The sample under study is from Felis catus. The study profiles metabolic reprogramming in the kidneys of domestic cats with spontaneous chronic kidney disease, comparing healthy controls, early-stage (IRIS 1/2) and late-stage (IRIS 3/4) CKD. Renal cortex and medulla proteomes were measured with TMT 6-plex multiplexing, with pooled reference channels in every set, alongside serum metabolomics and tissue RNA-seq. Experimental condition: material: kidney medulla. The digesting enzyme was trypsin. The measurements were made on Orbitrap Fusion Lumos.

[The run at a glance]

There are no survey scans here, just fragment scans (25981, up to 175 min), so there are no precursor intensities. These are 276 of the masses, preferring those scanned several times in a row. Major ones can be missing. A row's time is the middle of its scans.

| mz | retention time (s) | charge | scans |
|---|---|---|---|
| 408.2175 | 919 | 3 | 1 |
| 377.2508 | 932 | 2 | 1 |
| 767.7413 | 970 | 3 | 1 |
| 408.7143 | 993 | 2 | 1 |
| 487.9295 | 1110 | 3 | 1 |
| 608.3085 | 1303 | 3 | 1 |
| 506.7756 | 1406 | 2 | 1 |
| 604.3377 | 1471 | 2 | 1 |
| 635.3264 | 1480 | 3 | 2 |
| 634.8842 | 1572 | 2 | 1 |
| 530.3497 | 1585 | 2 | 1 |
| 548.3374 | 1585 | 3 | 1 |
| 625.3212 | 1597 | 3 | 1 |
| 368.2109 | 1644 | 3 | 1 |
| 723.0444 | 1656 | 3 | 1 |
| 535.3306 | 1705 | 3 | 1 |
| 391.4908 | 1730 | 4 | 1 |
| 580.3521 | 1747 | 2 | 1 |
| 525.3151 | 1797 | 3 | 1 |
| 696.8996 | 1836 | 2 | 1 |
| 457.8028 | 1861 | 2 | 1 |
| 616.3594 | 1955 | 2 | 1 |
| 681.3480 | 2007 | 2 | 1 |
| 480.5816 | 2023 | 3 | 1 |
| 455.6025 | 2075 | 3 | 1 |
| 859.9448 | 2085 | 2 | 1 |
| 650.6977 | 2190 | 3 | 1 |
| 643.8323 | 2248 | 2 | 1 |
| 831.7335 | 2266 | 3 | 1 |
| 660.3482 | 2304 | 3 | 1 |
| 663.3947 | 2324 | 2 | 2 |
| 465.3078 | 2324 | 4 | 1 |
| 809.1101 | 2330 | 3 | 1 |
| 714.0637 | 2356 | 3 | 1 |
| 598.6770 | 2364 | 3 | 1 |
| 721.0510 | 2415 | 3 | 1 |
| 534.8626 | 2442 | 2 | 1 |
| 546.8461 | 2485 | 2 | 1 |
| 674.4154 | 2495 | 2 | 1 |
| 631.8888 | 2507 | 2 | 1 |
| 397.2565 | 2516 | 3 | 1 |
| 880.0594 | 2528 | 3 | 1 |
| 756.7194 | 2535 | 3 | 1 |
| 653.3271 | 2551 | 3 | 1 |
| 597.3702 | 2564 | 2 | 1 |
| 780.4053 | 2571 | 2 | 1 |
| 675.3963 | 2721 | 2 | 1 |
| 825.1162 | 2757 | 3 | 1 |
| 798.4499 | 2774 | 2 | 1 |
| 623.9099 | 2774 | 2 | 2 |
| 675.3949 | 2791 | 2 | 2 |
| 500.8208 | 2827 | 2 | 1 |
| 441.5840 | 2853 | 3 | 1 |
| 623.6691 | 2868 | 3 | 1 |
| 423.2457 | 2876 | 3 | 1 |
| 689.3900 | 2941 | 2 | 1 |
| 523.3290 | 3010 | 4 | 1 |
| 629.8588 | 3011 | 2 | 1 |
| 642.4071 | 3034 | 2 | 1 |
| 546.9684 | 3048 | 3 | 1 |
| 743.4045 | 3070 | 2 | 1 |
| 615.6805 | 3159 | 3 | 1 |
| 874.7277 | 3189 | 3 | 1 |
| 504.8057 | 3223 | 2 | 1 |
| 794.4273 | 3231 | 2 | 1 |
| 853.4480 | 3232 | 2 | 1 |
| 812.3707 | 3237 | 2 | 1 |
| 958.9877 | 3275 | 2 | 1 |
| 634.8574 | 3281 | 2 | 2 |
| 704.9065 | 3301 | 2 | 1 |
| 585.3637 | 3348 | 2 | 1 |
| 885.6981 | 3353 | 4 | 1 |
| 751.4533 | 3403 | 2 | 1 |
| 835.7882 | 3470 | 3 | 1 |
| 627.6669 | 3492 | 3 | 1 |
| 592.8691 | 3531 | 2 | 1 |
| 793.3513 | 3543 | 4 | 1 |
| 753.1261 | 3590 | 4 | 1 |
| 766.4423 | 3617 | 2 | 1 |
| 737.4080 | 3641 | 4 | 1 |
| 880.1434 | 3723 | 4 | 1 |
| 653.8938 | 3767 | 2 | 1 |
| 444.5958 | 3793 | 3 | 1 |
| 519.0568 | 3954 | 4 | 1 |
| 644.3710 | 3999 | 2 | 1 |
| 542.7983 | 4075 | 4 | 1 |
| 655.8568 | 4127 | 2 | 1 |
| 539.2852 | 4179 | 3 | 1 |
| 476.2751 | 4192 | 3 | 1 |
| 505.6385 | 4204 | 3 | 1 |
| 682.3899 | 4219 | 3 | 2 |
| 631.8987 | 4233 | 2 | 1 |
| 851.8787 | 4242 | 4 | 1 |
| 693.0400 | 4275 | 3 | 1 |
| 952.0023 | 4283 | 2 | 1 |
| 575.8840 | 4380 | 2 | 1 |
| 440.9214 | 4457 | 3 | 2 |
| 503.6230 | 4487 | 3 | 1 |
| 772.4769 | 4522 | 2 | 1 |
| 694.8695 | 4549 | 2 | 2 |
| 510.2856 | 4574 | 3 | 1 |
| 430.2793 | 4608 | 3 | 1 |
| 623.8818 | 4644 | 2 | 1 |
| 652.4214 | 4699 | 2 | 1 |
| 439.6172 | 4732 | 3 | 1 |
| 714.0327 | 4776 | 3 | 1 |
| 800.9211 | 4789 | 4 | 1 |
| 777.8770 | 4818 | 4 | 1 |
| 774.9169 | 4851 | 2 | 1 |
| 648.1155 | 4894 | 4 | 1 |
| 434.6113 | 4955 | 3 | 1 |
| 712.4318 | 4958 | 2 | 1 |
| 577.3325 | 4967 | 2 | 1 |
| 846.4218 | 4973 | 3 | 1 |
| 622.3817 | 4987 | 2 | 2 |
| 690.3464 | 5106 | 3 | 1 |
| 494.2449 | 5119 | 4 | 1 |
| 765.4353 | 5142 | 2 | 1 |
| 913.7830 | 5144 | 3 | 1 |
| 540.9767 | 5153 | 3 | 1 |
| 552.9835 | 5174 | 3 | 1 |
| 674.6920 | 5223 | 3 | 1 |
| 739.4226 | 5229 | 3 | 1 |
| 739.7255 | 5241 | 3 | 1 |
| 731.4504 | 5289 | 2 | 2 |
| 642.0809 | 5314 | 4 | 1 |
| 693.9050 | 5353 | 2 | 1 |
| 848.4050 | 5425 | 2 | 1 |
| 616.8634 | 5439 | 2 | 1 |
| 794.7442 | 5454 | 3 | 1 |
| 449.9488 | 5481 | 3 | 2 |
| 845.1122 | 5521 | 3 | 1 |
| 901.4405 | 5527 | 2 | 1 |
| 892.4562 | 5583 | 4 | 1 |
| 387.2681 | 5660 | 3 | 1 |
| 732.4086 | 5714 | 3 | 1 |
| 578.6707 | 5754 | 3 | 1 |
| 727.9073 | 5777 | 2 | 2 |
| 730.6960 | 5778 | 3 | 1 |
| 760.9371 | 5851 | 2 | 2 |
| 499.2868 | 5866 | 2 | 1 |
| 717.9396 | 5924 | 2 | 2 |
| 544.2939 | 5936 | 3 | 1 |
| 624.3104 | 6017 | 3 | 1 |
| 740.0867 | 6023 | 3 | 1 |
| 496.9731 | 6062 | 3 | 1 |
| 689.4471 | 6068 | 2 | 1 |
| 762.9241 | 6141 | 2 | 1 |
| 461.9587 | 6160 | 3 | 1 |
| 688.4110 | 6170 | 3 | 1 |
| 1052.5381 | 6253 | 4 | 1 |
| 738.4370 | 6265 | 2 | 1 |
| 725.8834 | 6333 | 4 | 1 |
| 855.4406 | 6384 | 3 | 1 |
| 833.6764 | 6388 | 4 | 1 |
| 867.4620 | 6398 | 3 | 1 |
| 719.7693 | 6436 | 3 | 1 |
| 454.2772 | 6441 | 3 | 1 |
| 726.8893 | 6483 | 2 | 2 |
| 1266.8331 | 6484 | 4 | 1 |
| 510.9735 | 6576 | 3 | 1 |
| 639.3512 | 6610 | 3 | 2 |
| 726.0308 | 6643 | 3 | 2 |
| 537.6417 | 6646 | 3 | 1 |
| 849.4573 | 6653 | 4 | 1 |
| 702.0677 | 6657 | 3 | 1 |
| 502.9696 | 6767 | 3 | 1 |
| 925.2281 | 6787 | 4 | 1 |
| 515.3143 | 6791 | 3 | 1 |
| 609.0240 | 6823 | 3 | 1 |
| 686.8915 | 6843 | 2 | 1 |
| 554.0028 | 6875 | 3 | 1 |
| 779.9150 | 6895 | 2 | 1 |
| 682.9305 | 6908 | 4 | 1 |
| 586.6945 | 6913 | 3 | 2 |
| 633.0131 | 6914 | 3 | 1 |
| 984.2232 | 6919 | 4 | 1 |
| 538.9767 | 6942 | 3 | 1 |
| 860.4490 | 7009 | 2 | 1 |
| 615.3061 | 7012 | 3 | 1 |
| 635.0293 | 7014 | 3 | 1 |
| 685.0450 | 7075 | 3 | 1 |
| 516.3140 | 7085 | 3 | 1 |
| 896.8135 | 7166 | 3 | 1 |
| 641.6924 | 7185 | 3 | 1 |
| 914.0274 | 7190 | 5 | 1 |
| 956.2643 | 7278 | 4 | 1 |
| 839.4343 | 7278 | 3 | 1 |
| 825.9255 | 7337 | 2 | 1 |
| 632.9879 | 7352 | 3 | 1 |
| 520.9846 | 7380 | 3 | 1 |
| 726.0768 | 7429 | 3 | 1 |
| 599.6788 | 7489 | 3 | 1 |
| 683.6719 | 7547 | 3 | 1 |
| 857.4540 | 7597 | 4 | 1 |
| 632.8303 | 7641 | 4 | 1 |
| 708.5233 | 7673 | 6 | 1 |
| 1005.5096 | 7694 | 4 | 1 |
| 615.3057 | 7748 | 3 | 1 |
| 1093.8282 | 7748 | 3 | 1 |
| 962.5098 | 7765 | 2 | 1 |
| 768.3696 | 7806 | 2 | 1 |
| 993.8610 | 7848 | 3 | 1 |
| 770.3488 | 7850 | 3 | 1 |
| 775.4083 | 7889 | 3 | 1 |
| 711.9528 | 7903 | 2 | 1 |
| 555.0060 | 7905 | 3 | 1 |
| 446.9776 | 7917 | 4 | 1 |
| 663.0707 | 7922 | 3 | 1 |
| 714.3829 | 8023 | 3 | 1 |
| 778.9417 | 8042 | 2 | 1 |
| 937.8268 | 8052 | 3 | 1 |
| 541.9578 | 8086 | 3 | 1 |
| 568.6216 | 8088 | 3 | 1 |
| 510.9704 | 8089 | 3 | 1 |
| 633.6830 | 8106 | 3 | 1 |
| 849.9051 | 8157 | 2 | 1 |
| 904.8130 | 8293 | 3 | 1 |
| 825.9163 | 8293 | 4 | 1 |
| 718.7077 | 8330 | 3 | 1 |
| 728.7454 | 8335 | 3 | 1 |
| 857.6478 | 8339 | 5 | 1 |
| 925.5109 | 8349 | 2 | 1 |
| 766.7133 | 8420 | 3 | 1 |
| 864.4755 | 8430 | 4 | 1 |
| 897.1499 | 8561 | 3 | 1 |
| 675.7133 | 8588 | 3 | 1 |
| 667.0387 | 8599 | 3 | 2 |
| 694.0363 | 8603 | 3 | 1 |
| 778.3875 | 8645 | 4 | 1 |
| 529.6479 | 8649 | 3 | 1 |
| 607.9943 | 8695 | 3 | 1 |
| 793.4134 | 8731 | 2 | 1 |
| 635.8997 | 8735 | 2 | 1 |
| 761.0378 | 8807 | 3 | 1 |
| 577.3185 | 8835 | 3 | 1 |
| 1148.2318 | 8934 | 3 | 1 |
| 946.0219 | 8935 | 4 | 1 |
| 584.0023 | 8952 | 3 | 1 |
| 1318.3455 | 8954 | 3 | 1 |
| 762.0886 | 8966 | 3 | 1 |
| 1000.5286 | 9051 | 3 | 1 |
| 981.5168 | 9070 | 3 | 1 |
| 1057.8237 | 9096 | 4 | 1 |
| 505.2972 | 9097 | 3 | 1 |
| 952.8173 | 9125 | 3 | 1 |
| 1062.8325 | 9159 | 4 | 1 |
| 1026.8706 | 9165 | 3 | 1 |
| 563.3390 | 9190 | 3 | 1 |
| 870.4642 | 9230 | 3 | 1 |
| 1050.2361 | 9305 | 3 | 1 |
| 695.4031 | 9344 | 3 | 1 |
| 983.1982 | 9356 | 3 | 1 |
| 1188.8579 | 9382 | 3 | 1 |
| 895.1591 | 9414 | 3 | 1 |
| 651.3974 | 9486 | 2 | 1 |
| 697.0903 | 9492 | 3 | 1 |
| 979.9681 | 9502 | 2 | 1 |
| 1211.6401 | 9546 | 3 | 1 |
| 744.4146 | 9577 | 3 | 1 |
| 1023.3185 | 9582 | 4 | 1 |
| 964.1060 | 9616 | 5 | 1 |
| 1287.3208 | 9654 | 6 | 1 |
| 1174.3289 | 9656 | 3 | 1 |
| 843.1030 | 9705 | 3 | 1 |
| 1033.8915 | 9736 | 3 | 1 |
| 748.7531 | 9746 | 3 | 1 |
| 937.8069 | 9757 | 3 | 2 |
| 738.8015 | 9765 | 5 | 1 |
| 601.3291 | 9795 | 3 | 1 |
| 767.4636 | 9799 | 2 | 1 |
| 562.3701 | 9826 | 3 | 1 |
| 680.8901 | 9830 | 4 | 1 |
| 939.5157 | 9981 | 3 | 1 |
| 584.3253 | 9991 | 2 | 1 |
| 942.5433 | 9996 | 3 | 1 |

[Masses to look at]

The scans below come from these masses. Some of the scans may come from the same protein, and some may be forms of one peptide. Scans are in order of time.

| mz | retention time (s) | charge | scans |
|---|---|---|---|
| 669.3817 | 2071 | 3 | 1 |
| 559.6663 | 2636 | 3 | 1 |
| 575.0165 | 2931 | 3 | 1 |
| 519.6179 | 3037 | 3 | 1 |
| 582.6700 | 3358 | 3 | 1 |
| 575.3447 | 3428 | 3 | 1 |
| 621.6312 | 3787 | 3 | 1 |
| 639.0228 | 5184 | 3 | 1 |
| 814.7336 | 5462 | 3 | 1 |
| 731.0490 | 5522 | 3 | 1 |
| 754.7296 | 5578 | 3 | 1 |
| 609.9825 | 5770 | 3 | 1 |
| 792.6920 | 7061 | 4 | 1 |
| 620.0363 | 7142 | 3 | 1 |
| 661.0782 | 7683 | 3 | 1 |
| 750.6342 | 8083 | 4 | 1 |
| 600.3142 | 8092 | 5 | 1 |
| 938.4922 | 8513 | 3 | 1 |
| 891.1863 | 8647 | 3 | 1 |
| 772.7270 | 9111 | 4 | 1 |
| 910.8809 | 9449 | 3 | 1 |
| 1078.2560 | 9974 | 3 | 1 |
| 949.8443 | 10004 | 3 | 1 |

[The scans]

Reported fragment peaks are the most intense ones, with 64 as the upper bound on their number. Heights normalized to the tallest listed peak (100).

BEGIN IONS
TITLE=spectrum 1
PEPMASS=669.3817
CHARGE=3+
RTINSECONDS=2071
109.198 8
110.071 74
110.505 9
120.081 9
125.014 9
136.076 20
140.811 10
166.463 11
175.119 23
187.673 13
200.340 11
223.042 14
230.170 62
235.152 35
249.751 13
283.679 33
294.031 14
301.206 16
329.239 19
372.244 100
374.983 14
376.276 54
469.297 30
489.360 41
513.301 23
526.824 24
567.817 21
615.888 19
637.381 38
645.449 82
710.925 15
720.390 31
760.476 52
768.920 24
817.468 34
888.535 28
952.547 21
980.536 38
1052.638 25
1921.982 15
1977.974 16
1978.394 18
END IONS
Candidates:
  [+229.1629]-AAPPPPGYHQN[+0.9840]GVIK[+229.1629] selected as M+1 - strong
Protein: Myosin IE (MYO1E, A0ABI7Y7P5)
Annotated peaks:
ion	m/z
b2	372.244
y4	645.449
imm(H)	110.071
whole tag	230.170
y1	376.276
y5	760.476
y2	489.360
b8	980.536
y11²⁺	720.390
b3	469.297
y6	888.535
y12²⁺	768.920
y7²⁺	513.301
a8	952.547
imm(Y)	136.076
b1	301.206

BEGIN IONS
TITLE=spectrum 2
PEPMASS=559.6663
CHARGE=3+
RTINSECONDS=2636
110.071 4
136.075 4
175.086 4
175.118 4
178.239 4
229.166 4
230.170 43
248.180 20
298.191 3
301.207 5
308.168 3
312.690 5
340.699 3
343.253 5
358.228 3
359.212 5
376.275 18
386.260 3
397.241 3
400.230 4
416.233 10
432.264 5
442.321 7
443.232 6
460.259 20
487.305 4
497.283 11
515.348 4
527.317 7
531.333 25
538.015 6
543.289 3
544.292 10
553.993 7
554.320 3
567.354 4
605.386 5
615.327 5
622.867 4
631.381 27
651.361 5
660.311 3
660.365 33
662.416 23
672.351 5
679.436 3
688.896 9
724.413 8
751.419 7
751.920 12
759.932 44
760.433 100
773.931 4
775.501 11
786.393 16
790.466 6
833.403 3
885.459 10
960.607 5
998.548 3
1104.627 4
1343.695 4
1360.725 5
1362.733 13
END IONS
Candidates:
  [+229.1629]-ADQAGNVIFRK[+229.1629] - very strong
Protein: Succinyl-CoA:3-ketoacid-coenzyme A transferase (OXCT1, A0ABI7Z214)
Annotated peaks:
ion	m/z
whole tag	230.170
y9²⁺	631.381
y3-NH3	662.416
y1	376.275
b6	786.393
y4-NH3	775.501
b7	885.459
b2	416.233
b3	544.292
y10²⁺	688.896
precursor-NH3³⁺	553.993
b10²⁺	651.361
b4	615.327
b1	301.207
b5	672.351
y2-NH3	515.348
y9-NH3²⁺	622.867
y8²⁺	567.354
b8	998.548

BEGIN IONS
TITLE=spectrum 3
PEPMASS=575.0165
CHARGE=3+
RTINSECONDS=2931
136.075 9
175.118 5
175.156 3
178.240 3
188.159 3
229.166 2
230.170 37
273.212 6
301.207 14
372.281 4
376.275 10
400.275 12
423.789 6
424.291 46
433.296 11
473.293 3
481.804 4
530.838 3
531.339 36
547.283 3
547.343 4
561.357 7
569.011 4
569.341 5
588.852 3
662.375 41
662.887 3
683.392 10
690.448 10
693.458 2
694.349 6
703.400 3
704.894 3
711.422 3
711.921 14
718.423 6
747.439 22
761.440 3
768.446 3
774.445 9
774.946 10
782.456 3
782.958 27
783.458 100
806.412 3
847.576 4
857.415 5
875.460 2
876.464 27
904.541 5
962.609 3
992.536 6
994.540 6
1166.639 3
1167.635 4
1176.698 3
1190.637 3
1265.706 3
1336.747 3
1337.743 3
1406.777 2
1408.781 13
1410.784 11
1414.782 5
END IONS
Candidates:
  [+229.1629]-AVFDVDNK[+229.1629]K[+229.1629] - very strong
Protein: Succinyl-CoA:3-ketoacid-coenzyme A transferase (OXCT1, A0ABI7Z214)
Annotated peaks:
ion	m/z
y3²⁺	424.291
b4	662.375
whole tag	230.170
y5²⁺	531.339
b6	876.464
y8²⁺	711.921
b1	301.207
b2	400.275
y1	376.275
a1	273.212
precursor-NH3³⁺	569.341
precursor-H2O³⁺	569.011
y4²⁺	481.804
b3	547.343
a2	372.281
y3	847.576
y6²⁺	588.852
b5	761.440
y6	1176.698
y4	962.609
y4-NH3²⁺	473.293

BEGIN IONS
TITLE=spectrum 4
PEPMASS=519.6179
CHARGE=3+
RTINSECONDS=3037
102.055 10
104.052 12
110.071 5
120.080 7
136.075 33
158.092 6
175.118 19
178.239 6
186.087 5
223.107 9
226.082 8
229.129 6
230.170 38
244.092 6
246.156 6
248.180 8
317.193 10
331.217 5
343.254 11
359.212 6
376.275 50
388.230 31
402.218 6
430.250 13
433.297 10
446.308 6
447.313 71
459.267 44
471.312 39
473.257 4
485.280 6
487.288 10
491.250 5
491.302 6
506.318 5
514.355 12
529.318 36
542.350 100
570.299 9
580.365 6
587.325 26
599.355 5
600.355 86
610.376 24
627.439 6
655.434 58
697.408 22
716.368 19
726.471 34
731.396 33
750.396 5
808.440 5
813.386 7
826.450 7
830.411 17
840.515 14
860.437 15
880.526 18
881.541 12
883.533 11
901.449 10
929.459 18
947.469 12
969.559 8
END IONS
Candidates:
  [+229.1629]-EAVAMESYAK[+229.1629] - very strong
Protein: T-complex protein 1 subunit beta (CCT2, A0ABI7WXP9)
Annotated peaks:
ion	m/z
b4	600.355
y2	447.313
y1	376.275
whole tag	230.170
b3	529.318
b5	731.396
imm(Y)	136.075
y3	610.376
y4	697.408
b7-H2O	929.459
b6	860.437
b2	430.250
imm(M)	104.052
b7	947.469
imm(E)	102.055
y5	826.450
b1	359.212
y5-H2O	808.440
a1	331.217

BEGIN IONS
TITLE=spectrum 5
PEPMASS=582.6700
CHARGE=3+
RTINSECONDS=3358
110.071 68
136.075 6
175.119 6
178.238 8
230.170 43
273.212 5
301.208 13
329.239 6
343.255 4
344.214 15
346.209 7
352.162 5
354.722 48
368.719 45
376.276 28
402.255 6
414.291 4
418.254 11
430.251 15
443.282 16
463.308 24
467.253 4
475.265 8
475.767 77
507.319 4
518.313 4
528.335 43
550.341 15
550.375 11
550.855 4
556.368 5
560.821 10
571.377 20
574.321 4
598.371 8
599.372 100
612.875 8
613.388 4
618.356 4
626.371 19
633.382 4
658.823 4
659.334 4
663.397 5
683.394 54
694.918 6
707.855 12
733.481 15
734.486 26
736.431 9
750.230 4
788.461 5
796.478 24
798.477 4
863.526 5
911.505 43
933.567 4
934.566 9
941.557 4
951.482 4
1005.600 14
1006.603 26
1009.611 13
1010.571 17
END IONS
Candidates:
  [+229.1629]-ALNAHVDLGYSK[+229.1629] - very strong
Protein: NIPSNAP domain-containing protein (NIPSNAP3B, A0ABI7WQD2)
Annotated peaks:
ion	m/z
b4	599.372
b7²⁺	475.767
imm(H)	110.071
y4	683.394
b5²⁺	368.719
y6	911.505
whole tag	230.170
b3	528.335
y1	376.276
y2	463.308
y5	796.478
a4	571.377
y3	626.371
y7	1010.571
b1	301.208
b6²⁺	418.254
b9²⁺	560.821
b5	736.431
imm(Y)	136.075
a1	273.212
internal HVD	352.162
b2	414.291
y8²⁺	574.321
b7-NH3²⁺	467.253

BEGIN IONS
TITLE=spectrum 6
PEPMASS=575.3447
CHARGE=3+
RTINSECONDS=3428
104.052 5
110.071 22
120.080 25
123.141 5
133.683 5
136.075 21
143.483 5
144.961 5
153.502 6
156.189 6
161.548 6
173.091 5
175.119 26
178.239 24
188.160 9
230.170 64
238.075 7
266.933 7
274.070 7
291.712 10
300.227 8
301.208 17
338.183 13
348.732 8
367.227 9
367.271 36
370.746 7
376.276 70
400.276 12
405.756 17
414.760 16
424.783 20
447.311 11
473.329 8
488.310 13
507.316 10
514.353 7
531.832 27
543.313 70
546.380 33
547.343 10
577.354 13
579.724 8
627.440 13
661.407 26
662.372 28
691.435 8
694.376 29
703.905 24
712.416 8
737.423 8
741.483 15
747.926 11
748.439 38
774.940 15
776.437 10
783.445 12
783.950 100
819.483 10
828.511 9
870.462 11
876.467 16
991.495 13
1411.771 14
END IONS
Against scan 3, the neutral mass is about 0.98 Da heavier. Recurring here: scan 3's b1, b2, b3, b4, b6 and y1. Moved by the same mass, divided by the ion's charge: that scan's y3²⁺ to 424.783, y5²⁺ to 531.832, y8²⁺ to 712.416.
Candidates:
  [+229.1629]-AVFDVDN[+0.9840]K[+229.1629]K[+229.1629] - very strong
Protein: Succinyl-CoA:3-ketoacid-coenzyme A transferase (OXCT1, A0ABI7Z214)
Annotated peaks:
ion	m/z
y1	376.276
whole tag	230.170
y2²⁺	367.271
b4	662.372
y5²⁺	531.832
imm(F)	120.080
y8-NH3²⁺	703.905
y3²⁺	424.783
b1	301.208
b6	876.467
b7	991.495
b2	400.276
b3	547.343
y8²⁺	712.416

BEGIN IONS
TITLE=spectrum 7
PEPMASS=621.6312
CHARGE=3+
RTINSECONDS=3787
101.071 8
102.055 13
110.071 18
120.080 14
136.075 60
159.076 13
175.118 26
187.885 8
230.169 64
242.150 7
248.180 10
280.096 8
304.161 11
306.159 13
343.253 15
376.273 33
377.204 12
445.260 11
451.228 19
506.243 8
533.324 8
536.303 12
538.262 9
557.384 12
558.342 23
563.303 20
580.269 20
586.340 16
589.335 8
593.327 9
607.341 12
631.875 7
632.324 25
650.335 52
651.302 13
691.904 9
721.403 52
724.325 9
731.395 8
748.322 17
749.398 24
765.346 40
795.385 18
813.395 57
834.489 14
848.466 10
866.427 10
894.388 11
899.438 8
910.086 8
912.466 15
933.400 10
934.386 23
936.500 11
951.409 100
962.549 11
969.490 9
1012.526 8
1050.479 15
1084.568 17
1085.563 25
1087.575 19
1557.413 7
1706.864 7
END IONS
Candidates:
  [+229.1629]-M[+15.9949]VSSYVGENAEFER - very strong
Protein: Succinyl-CoA:3-ketoacid-coenzyme A transferase (OXCT1, A0ABI7Z214)
Annotated peaks:
ion	m/z
y8	951.409
whole tag	230.169
imm(Y)	136.075
b5	813.395
b4	650.335
y6	765.346
y1	175.118
b4-H2O	632.324
b5-CH4SO	749.398
y8-NH3	934.386
y4	580.269
b3	563.303
y3	451.228
b5-H2O	795.385
y6-NH3	748.322
b4-CH4SO	586.340
y9	1050.479
b6	912.466
imm(F)	120.080
imm(E)	102.055
y5	651.302
b1	377.204
y7	894.388
y2	304.161
y8-H2O	933.400
b6-CH4SO	848.466
b7	969.490

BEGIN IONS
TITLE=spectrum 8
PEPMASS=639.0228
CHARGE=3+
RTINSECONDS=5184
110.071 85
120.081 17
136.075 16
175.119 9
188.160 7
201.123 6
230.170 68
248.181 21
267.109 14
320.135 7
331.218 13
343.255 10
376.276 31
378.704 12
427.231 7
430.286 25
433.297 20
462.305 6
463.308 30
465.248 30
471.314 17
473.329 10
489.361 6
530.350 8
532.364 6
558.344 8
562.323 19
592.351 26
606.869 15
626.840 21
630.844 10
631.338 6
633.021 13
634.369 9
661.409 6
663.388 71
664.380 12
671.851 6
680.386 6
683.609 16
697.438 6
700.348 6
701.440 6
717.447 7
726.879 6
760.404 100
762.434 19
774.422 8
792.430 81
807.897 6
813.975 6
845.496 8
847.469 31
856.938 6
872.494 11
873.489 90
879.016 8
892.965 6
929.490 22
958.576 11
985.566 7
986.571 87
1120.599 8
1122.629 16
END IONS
Candidates:
  [+229.1629]-SLQSDLLHEAESK[+229.1629] - very strong
Protein: Enoyl-CoA hydratase domain-containing protein 3, mitochondrial (ECHDC3, A0ABI7XWY7)
Annotated peaks:
ion	m/z
b5	760.404
b6	873.489
b7	986.571
imm(H)	110.071
y5	792.430
y4	663.388
whole tag	230.170
y1	376.276
y6²⁺	465.248
y2	463.308
y3	592.351
b2	430.286
y6	929.490
b9²⁺	626.840
b8²⁺	562.323
internal HE	267.109
precursor-H2O³⁺	633.021
a7	958.576
y5-H2O	774.422
b3	558.344
a6	845.496
a3	530.350
b11²⁺	726.879

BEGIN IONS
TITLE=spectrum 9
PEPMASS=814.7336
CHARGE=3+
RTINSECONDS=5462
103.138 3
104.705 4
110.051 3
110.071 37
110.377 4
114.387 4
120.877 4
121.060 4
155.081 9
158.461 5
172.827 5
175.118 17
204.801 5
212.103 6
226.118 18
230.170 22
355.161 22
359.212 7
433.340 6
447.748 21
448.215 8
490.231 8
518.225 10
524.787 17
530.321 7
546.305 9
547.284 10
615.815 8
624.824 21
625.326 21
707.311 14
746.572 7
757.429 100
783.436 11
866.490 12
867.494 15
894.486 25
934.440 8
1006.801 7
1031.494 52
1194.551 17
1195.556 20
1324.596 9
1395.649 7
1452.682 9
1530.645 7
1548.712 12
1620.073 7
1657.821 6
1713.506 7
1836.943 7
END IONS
Candidates:
  [+229.1629]-ELGLDHPGAEYPNIC[+57.0215]VGTDR - very strong
Protein: Uridine phosphorylase 1 (UPP1, A0ABI7XSI2)
Annotated peaks:
ion	m/z
b5	757.429
y9	1031.494
imm(H)	110.071
b6	894.486
internal PGAE	355.161
whole tag	230.170
b10²⁺ iso1	625.326
b6²⁺	447.748
b10²⁺	624.824
y10 iso1	1195.556
internal PGA	226.118
y1	175.118
b8²⁺	524.787
y10	1194.551
y6	707.311
y14	1548.712
a6	866.490
y5	547.284
internal PGAEY	518.225
internal PG	155.081
b10-H2O²⁺	615.815
y8	934.440
y4	448.215
b1	359.212
internal PN	212.103

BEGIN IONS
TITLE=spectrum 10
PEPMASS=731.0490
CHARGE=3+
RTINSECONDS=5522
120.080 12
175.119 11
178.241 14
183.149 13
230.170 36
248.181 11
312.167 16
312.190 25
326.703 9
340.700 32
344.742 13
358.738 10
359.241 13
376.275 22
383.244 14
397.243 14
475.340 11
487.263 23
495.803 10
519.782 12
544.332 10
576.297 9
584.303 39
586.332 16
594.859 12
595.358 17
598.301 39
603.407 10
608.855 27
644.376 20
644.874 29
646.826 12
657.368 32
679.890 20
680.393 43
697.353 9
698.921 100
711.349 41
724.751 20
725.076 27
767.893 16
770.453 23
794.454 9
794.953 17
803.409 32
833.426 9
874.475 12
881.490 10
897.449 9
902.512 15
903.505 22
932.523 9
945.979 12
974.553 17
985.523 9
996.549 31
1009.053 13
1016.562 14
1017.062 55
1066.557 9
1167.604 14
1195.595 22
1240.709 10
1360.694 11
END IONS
Candidates:
  [+229.1629]-FREEFGAEPELAVSAPGR - strong
Protein: Galactokinase 1 (GALK1, A0ABI8ADJ5)
Annotated peaks:
ion	m/z
b10²⁺	711.349
b8²⁺	598.301
whole tag	230.170
y7	657.368
b12²⁺	803.409
y10	996.549
y5	487.263
y8	770.453
b8	1195.595
b3-H2O	644.376
y3-NH3	312.167
b11²⁺	767.893
y6	586.332
a8	1167.604
imm(F)	120.080
b9²⁺	646.826
y1	175.119
y9-H2O	881.490
b7	1066.557

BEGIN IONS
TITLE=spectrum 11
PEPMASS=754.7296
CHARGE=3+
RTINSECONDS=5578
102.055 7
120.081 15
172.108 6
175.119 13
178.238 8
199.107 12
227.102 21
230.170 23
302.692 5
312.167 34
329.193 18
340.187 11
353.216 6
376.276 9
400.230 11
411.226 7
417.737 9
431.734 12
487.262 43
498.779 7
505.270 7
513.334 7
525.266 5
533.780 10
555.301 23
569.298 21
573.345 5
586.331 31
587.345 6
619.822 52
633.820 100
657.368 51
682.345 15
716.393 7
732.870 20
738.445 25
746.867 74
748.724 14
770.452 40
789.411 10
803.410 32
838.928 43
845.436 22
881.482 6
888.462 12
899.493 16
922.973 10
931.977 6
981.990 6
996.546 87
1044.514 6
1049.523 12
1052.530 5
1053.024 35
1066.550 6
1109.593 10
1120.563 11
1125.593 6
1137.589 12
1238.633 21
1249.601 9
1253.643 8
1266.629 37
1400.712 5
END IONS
Compared with scan 10, the neutral mass is about 71.04 Da heavier. The peaks in common include scan 10's y1, y5, y6, y7, y8 and y10. Moved by the same mass, divided by the ion's charge: scan 10's b7 to 1137.589 (b8 here), b8 to 1266.629 (b9 here), b8²⁺ to 633.820 (b9²⁺ here), b9²⁺ to 682.345 (b10²⁺ here), b10²⁺ to 746.867 (b11²⁺ here).
Candidates:
  [+229.1629]-AFREEFGAEPELAVSAPGR - very strong
Protein: Galactokinase 1 (GALK1, A0ABI8ADJ5)
Annotated peaks:
ion	m/z
b9²⁺	633.820
y10	996.546
b11²⁺	746.867
y7	657.368
y5	487.262
b13²⁺	838.928
y8	770.452
b9	1266.629
y3-NH3	312.167
b12²⁺	803.410
y6	586.331
whole tag	230.170
b5-NH3	845.436
internal EP	227.102
a9	1238.633
b8²⁺	569.298
y3	329.193
y9	899.493
b10²⁺	682.345
imm(F)	120.081
precursor-H2O³⁺	748.724
y1	175.119
b8	1137.589
internal EP-CO	199.107
b5²⁺	431.734
b14²⁺	888.462
b7-NH3	1049.523
y4	400.230
b8-NH3	1120.563
internal PEL	340.187
b15-H2O²⁺	922.973
a8	1109.593
b7²⁺	533.780
b9-NH3	1249.601
y13	1253.643
b6²⁺	505.270
imm(E)	102.055
internal PELA	411.226
b4-NH3	716.393
y10²⁺	498.779
b15²⁺	931.977
y9-H2O	881.482
b7	1066.550
b3-NH3	587.345
y11	1125.593
b3²⁺	302.692
b7-NH3²⁺	525.266
y14	1400.712

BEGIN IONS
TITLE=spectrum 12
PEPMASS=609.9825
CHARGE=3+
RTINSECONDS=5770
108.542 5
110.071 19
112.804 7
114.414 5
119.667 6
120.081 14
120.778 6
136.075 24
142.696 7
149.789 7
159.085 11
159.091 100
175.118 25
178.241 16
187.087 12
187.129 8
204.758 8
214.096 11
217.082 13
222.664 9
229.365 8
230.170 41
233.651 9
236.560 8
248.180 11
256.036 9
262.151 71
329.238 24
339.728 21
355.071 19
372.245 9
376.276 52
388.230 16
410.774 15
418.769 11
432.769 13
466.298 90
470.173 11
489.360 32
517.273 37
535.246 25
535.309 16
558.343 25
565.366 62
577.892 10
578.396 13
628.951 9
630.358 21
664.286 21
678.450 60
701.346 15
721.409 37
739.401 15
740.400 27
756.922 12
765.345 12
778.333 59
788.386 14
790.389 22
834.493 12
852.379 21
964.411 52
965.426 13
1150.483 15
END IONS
Candidates:
  [+229.1629]-VHVLWWNESADSR - very strong
Protein: NIPSNAP domain-containing protein (NIPSNAP3B, A0ABI7WQD2)
Annotated peaks:
ion	m/z
imm(W)	159.091
b2	466.298
y2	262.151
b3	565.366
b4	678.450
y7	778.333
y8	964.411
whole tag	230.170
y5	535.246
y1	175.118
b1	329.238
b4²⁺	339.728
y6	664.286
imm(H)	110.071
y9	1150.483
b5²⁺	432.769
internal ES	217.082
b2²⁺	233.651

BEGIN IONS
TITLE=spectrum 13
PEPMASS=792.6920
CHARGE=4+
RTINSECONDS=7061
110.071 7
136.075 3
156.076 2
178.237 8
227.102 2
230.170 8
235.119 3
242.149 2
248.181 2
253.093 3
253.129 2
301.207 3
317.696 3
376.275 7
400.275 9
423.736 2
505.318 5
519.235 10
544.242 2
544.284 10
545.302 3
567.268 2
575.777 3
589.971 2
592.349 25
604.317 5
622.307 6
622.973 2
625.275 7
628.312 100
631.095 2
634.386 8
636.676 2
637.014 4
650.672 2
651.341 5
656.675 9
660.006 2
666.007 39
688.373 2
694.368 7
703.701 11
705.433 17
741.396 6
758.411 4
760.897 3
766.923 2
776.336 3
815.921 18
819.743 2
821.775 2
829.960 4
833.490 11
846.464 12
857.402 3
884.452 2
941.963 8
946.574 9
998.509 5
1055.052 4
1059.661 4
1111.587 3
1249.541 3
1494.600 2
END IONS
Candidates:
  [+229.1629]-AVPHPDSRPDTIDHDLLLLQLSEK[+229.1629] - very strong
Protein: Complement factor D (MPP2, A0ABI8A748)
Annotated peaks:
ion	m/z
b15³⁺	628.312
b16³⁺	666.007
y3	592.349
b13²⁺	815.921
y4	705.433
b6	846.464
b17³⁺	703.701
y5	833.490
b13³⁺	544.284
b2	400.275
y6	946.574
b4	634.386
b15²⁺	941.963
whole tag	230.170
y1	376.275
imm(H)	110.071
b18³⁺	741.396
b10²⁺	651.341
b16²⁺	998.509
y2	505.318
y7	1059.661
b12²⁺	758.411
b17²⁺	1055.052
internal DH	253.093
b4²⁺	317.696
b1	301.207
internal PH	235.119
b18²⁺	1111.587
b8²⁺	545.302
b14²⁺	884.452
b20³⁺	821.775
b14³⁺	589.971
b6²⁺	423.736
internal LQ	242.149

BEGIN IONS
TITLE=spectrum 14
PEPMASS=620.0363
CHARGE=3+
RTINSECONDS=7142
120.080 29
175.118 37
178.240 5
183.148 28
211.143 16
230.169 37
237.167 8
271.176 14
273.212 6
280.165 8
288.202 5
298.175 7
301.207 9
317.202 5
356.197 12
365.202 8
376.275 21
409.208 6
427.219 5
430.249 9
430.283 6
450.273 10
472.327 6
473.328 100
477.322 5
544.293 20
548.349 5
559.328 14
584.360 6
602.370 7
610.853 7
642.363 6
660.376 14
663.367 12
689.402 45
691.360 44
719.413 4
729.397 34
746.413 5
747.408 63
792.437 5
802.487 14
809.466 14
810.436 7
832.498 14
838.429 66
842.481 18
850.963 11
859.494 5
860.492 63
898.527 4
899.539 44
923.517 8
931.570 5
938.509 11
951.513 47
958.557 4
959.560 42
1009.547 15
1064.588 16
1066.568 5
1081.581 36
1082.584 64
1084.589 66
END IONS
Candidates:
  [+229.1629]-SLETSLVPLSEPK[+229.1629] - very strong
Protein: Galactokinase 1 (GALK1, A0ABI8ADJ5)
Annotated peaks:
ion	m/z
y2	473.328
b6	860.492
b5	747.408
y4	689.402
y6	899.539
b7	959.560
whole tag	230.169
b5-H2O	729.397
internal PL-CO	183.148
y1	376.275
b6-H2O	842.481
internal PL	211.143
y5	802.487
a6	832.498
b3	559.328
b4	660.376
y6²⁺	450.273
internal PLS-H2O	280.165
y2²⁺	237.167
y3	602.370
internal PLS	298.175
b2	430.283
b4-H2O	642.363
y3-H2O	584.360
b1	317.202
a7	931.570
internal PLSE	427.219
a5	719.413

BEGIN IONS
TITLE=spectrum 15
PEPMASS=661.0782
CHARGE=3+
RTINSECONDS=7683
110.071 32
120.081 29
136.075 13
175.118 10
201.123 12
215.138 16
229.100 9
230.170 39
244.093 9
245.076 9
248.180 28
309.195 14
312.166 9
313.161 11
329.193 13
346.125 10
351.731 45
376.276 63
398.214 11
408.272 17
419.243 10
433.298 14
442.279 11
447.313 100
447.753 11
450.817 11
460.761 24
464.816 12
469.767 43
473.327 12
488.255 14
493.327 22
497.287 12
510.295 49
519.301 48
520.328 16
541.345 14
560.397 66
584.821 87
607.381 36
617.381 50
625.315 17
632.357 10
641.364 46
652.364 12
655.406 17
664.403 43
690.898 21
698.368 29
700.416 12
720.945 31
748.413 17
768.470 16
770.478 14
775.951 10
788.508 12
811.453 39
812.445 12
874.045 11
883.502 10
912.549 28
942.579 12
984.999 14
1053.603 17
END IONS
Candidates:
  [+229.1629]-K[+229.1629]DLIGIDNLVIPGR - very strong
Protein: FERM, ARHGEF and pleckstrin domain-containing protein 1 (FARP1, A0ABI7YJ78)
Annotated peaks:
ion	m/z
b2²⁺	351.731
b8²⁺	664.403
whole tag	230.170
b7²⁺	607.381
b9²⁺	720.945
b5²⁺	493.327
y10	1053.603
b3²⁺	408.272
precursor-NH3³⁺	655.406
y7	768.470
y5	541.345
b10²⁺	770.478
y3	329.193
b4²⁺	464.816
y4	442.279
y1	175.118
y8	883.502
y3-NH3	312.166

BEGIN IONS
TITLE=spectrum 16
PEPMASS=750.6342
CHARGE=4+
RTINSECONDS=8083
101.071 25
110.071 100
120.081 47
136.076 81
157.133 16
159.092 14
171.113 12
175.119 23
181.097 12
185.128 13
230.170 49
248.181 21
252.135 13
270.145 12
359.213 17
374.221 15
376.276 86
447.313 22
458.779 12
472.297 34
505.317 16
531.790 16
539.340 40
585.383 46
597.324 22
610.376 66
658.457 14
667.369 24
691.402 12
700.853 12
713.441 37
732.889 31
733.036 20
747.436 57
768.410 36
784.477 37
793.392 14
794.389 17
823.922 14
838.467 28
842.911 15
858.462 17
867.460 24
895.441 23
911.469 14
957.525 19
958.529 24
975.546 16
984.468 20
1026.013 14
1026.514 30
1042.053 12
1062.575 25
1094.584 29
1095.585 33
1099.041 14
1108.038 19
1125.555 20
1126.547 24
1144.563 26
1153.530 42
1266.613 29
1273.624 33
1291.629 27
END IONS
Candidates:
  [+229.1629]-ELLQAYGEDYIEHLHGQFLHSLR selected as M+2 - moderate
Protein: 11-beta-hydroxysteroid dehydrogenase type 2 (HSD11B2, A0ABI7W842), if the peptide is right
Annotated peaks:
ion	m/z
imm(H)	110.071
imm(Y)	136.076
whole tag	230.170
imm(F)	120.081
b3	585.383
b4	713.441
b5	784.477
b2	472.297
y9 iso1	1095.585
y17²⁺ iso1	1026.514
y9	1094.584
imm(Q)	101.071
y8 iso1	958.529
y1	175.119
y8	957.525
b1	359.213
y17²⁺	1026.013

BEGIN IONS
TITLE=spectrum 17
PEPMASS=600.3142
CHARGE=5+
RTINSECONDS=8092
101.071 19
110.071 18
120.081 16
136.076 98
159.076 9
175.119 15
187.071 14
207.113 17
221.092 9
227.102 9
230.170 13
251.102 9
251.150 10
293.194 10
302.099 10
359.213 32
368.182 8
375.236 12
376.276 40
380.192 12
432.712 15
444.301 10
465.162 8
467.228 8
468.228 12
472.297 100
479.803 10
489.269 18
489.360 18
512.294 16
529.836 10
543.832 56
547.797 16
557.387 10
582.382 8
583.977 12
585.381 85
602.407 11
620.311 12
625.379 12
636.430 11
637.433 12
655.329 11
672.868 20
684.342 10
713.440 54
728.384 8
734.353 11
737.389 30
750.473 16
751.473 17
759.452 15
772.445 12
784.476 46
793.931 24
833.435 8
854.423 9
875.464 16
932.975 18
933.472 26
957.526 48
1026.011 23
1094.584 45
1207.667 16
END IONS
Candidates:
  [+229.1629]-ELLQAYGEDYIEHLHGQFLHSLR - very strong
Protein: 11-beta-hydroxysteroid dehydrogenase type 2 (HSD11B2, A0ABI7W842)
Annotated peaks:
ion	m/z
b2	472.297
imm(Y)	136.076
b3	585.381
b4	713.440
y8	957.526
b5	784.476
y9	1094.584
b1	359.213
y12²⁺	737.389
y15²⁺ iso1	933.472
y13²⁺	793.931
y17²⁺	1026.011
y11²⁺	672.868
imm(Q)	101.071
y15²⁺	932.975
imm(H)	110.071
y4	512.294
y10	1207.667
y9²⁺	547.797
y14²⁺	875.464
imm(F)	120.081
y1	175.119
internal GE	187.071
whole tag	230.170
y5	625.379
y6	772.445
y14³⁺	583.977
internal IEH	380.192
y3	375.236
internal HL	251.150
y17³⁺	684.342
internal GED	302.099
a3	557.387
a2	444.301
internal GE-CO	159.076
internal YG	221.092
y12-H2O²⁺	728.384
internal YGED	465.162

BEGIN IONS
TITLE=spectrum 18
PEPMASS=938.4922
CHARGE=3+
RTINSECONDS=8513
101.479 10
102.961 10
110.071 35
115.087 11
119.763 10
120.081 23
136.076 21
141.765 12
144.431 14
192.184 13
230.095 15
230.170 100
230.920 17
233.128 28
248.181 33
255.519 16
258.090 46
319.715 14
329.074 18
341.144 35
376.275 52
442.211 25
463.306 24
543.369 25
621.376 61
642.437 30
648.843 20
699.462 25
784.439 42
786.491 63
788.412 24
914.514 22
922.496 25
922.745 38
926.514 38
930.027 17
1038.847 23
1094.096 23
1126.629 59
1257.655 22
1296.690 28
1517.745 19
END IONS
Candidates:
  [+229.1629]-IVTVGSPAGDMPYPC[+57.0215]LAAYGTSK[+229.1629] - very strong
Protein: 11-beta-hydroxysteroid dehydrogenase type 2 (HSD11B2, A0ABI7W842)
Annotated peaks:
ion	m/z
whole tag	230.170
b6	786.491
y4	621.376
b10	1126.629
y1	376.275
internal PC[+57.0215]	258.090
y5	784.439
y7	926.514
internal PAGD	341.144
b4	642.437
y10	1296.690
b5	699.462
internal PC[+57.0215]LA	442.211
b3	543.369
y2	463.306
imm(Y)	136.076
y10²⁺	648.843
internal PC[+57.0215]-CO	230.095

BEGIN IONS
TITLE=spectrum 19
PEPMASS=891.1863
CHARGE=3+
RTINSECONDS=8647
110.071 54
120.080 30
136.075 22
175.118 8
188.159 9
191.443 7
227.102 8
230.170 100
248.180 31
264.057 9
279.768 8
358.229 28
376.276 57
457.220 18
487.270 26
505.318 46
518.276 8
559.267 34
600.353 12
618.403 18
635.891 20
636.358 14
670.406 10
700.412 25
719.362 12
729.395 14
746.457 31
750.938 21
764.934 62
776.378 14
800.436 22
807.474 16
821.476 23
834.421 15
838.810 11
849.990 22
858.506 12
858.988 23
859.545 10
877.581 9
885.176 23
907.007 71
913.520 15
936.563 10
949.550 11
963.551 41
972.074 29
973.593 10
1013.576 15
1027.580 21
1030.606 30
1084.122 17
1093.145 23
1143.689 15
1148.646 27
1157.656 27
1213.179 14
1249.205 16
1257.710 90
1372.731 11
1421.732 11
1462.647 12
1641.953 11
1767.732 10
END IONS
Candidates:
  [+229.1629]-QEIEALK[+229.1629]EEIGNIQLEK[+229.1629] - very strong
Protein: Ribosome receptor lysine/proline rich domain-containing protein (KTN1, A0ABI7YLP5)
Annotated peaks:
ion	m/z
whole tag	230.170
b12²⁺	907.007
b9²⁺	764.934
y1	376.276
y2	505.318
b13²⁺	963.551
y4	746.457
y7	1030.606
y13²⁺	972.074
b1	358.229
b16²⁺	1148.646
y16²⁺	1157.656
b2	487.270
b8²⁺	700.412
y15²⁺	1093.145
precursor-H2O³⁺	885.176
b10²⁺	821.476
b5	800.436
b11²⁺	849.990
b14²⁺	1027.580
b7²⁺	635.891
y3	618.403
b15²⁺	1084.122
y7-NH3	1013.576
b6	913.520
y8	1143.689
b4	729.395
b3	600.353
b10	1641.953
y6	973.593
y5	859.545
y12²⁺	936.563

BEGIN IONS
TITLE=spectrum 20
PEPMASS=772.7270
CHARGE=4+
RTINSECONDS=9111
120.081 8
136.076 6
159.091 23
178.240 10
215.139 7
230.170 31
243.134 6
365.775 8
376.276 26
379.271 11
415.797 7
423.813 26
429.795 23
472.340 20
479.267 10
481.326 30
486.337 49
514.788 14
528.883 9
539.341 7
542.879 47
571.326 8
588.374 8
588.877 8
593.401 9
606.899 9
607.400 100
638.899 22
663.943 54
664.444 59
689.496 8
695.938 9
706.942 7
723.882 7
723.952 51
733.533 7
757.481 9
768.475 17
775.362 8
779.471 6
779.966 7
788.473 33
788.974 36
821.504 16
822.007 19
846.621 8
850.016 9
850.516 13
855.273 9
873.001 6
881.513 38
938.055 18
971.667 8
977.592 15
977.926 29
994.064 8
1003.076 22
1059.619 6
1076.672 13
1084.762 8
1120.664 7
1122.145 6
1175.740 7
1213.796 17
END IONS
Candidates:
  [+229.1629]-K[+229.1629]GLTLIELWEGLTVDDIK[+229.1629]K[+229.1629] - very strong
Protein: Succinyl-CoA:3-ketoacid-coenzyme A transferase (OXCT1, A0ABI7Z214)
Annotated peaks:
ion	m/z
b7²⁺	607.400
b8²⁺ iso1	664.444
b8²⁺	663.943
y9²⁺	723.952
b5²⁺	486.337
b6²⁺	542.879
y11²⁺	881.513
y10²⁺ iso1	788.974
y10²⁺	788.473
whole tag	230.170
y4²⁺	481.326
y1	376.276
y3²⁺	423.813
imm(W)	159.091
b4²⁺	429.795
y7²⁺	638.899
b10²⁺ iso1	822.007
y12²⁺	938.055
b7	1213.796
precursor-NH3⁴⁺	768.475
b10²⁺	821.504
y5	1076.672
b11²⁺ iso1	850.516
b3²⁺	379.271
b11²⁺	850.016
b5	971.667
y6²⁺ iso1	588.877
y3	846.621
y6²⁺	588.374
y13-NH3²⁺	994.064
y10-NH3²⁺	779.966
y2	733.533
internal LT	215.139
y6	1175.740
internal IE	243.134
y11-NH3²⁺	873.001
y10-H2O²⁺	779.471

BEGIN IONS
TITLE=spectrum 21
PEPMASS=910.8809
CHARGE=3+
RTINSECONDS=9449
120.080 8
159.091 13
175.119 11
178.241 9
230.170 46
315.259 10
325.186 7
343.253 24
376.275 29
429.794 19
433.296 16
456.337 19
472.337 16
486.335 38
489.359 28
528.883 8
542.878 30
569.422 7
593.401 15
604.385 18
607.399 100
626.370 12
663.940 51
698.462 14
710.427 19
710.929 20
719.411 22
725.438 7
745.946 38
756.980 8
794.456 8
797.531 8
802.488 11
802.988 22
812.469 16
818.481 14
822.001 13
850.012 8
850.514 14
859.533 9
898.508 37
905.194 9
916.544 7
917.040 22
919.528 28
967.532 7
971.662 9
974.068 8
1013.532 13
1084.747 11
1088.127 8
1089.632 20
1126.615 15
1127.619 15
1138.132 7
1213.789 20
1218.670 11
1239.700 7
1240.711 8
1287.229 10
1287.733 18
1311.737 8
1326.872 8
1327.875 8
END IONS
Relative to scan 20, this peptide measures about 357.26 Da lighter. The peaks in common include that scan's b5, b5²⁺, b6²⁺, b7, b7²⁺, b8²⁺, b11²⁺ and y1. Moved by the same mass: scan 20's y3 to 489.359 (y2 here), y5 to 719.411 (y4 here), y6 to 818.481 (y5 here).
Candidates:
  [+229.1629]-K[+229.1629]GLTLIELWEGLTVDDIK[+229.1629] - very strong
Protein: Succinyl-CoA:3-ketoacid-coenzyme A transferase (OXCT1, A0ABI7Z214)
Annotated peaks:
ion	m/z
b7²⁺	607.399
b8²⁺	663.940
whole tag	230.170
b5²⁺	486.335
b6²⁺	542.878
y1	376.275
y6	919.528
y2	489.359
y4	719.411
b7	1213.789
y8	1089.632
b4²⁺	429.794
y3	604.385
y2-NH3	472.337
b11²⁺ iso1	850.514
y5	818.481
imm(W)	159.091
y9	1218.670
b6	1084.747
precursor-NH3³⁺	905.194
b5	971.662
b11²⁺	850.012
b8 iso1	1327.875
b9²⁺	756.980
b8	1326.872

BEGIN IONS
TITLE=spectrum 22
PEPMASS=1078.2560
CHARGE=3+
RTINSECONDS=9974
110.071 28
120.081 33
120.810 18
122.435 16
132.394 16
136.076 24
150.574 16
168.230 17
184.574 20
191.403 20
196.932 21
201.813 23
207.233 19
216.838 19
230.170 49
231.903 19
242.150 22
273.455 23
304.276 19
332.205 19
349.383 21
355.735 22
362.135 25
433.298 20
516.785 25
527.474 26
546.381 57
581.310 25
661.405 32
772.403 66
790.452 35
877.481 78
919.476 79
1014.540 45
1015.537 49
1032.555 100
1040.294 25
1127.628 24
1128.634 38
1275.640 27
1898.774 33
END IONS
Candidates:
  [+229.1629]-LQADDFLQDYTLLINILHSEDLGK[+229.1629] - strong
Protein: SUMO-activating enzyme subunit 2 (UBA2, A0ABI7XL37)
Annotated peaks:
ion	m/z
b7	1032.555
b6	919.476
y6	877.481
b5	772.403
y3	546.381
b7-NH3	1015.537
whole tag	230.170
y7	1014.540
y5	790.452
imm(F)	120.081
y4	661.405
imm(H)	110.071
b9	1275.640
imm(Y)	136.076
y8	1127.628
internal LQ	242.150
y2	433.298

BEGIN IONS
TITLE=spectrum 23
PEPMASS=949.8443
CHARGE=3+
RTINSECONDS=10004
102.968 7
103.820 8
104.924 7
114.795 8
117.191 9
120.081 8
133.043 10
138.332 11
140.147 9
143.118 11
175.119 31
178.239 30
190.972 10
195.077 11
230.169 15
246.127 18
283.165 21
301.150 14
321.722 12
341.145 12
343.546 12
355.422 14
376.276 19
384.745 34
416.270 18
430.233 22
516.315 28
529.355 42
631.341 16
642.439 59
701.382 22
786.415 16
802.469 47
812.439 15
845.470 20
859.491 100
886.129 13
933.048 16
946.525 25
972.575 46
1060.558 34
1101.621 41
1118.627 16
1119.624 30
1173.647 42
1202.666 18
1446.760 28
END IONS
Candidates:
  [+229.1629]-SVLLC[+57.0215]GIETQAC[+57.0215]ILNTTLDLLDR - very strong
Protein: Isochorismatase domain containing 2 (A0ABI7ZZQ1)
Annotated peaks:
ion	m/z
b6	859.491
b4	642.439
b5	802.469
b7	972.575
b3	529.355
y10	1173.647
b8	1101.621
y9	1060.558
y1	175.119
y4	516.315
y12	1446.760
y8	946.525
y7	845.470
b2	416.270
b9	1202.666
y5	631.341
whole tag	230.169
internal TQA	301.150
imm(C(cam))	133.043

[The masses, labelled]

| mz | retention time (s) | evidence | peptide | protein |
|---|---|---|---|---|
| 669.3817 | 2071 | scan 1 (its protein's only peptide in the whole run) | [+229.1629]-AAPPPPGYHQN[+0.9840]GVIK[+229.1629] selected as M+1 | MYO1E (rests on one peptide) |
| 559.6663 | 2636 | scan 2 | [+229.1629]-ADQAGNVIFRK[+229.1629] | OXCT1 |
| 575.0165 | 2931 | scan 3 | [+229.1629]-AVFDVDNK[+229.1629]K[+229.1629] | OXCT1 |
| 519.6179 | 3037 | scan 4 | [+229.1629]-EAVAMESYAK[+229.1629] | CCT2 |
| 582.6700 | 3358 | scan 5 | [+229.1629]-ALNAHVDLGYSK[+229.1629] | NIPSNAP3B |
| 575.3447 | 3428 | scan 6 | [+229.1629]-AVFDVDN[+0.9840]K[+229.1629]K[+229.1629] | OXCT1 |
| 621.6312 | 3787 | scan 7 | [+229.1629]-M[+15.9949]VSSYVGENAEFER | OXCT1 |
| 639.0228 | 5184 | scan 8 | [+229.1629]-SLQSDLLHEAESK[+229.1629] | ECHDC3 |
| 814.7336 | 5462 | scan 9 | [+229.1629]-ELGLDHPGAEYPNIC[+57.0215]VGTDR | UPP1 |
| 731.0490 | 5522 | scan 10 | [+229.1629]-FREEFGAEPELAVSAPGR | GALK1 |
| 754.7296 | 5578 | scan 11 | [+229.1629]-AFREEFGAEPELAVSAPGR | GALK1 |
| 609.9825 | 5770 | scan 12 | [+229.1629]-VHVLWWNESADSR | NIPSNAP3B |
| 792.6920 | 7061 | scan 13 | [+229.1629]-AVPHPDSRPDTIDHDLLLLQLSEK[+229.1629] | MPP2 |
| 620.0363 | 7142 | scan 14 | [+229.1629]-SLETSLVPLSEPK[+229.1629] | GALK1 |
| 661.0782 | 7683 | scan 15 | [+229.1629]-K[+229.1629]DLIGIDNLVIPGR | FARP1 |
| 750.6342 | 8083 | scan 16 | [+229.1629]-ELLQAYGEDYIEHLHGQFLHSLR selected as M+2 (uncertain) | HSD11B2, if the peptide is right |
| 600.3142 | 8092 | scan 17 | [+229.1629]-ELLQAYGEDYIEHLHGQFLHSLR | HSD11B2 |
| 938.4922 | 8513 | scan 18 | [+229.1629]-IVTVGSPAGDMPYPC[+57.0215]LAAYGTSK[+229.1629] | HSD11B2 |
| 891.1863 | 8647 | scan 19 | [+229.1629]-QEIEALK[+229.1629]EEIGNIQLEK[+229.1629] | KTN1 |
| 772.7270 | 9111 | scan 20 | [+229.1629]-K[+229.1629]GLTLIELWEGLTVDDIK[+229.1629]K[+229.1629] | OXCT1 |
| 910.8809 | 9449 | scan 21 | [+229.1629]-K[+229.1629]GLTLIELWEGLTVDDIK[+229.1629] | OXCT1 |
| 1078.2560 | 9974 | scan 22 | [+229.1629]-LQADDFLQDYTLLINILHSEDLGK[+229.1629] | UBA2 |
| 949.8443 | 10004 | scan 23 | [+229.1629]-SVLLC[+57.0215]GIETQAC[+57.0215]ILNTTLDLLDR | Isochorismatase domain containing 2 (A0ABI7ZZQ1) |

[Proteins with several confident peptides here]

- Scans 2, 3, 6, 7, 20 and 21: 5 peptides of Succinyl-CoA:3-ketoacid-coenzyme A transferase (OXCT1, A0ABI7Z214). These scans cover residues 111-124, 215-225 and 474-500 of its 520 residues.
- Scans 5 and 12: 2 peptides of NIPSNAP domain-containing protein (NIPSNAP3B, A0ABI7WQD2). These scans cover residues 167-178 and 193-205 of its 246 residues.
- Scans 10, 11 and 14: 3 peptides of Galactokinase 1 (GALK1, A0ABI8ADJ5). These scans cover residues 172-190 and 358-370 of its 560 residues.
- Scans 17 and 18: 2 peptides of 11-beta-hydroxysteroid dehydrogenase type 2 (HSD11B2, A0ABI7W842). These scans cover residues 214-236 and 290-312 of its 405 residues. Scan 16 may belong here too.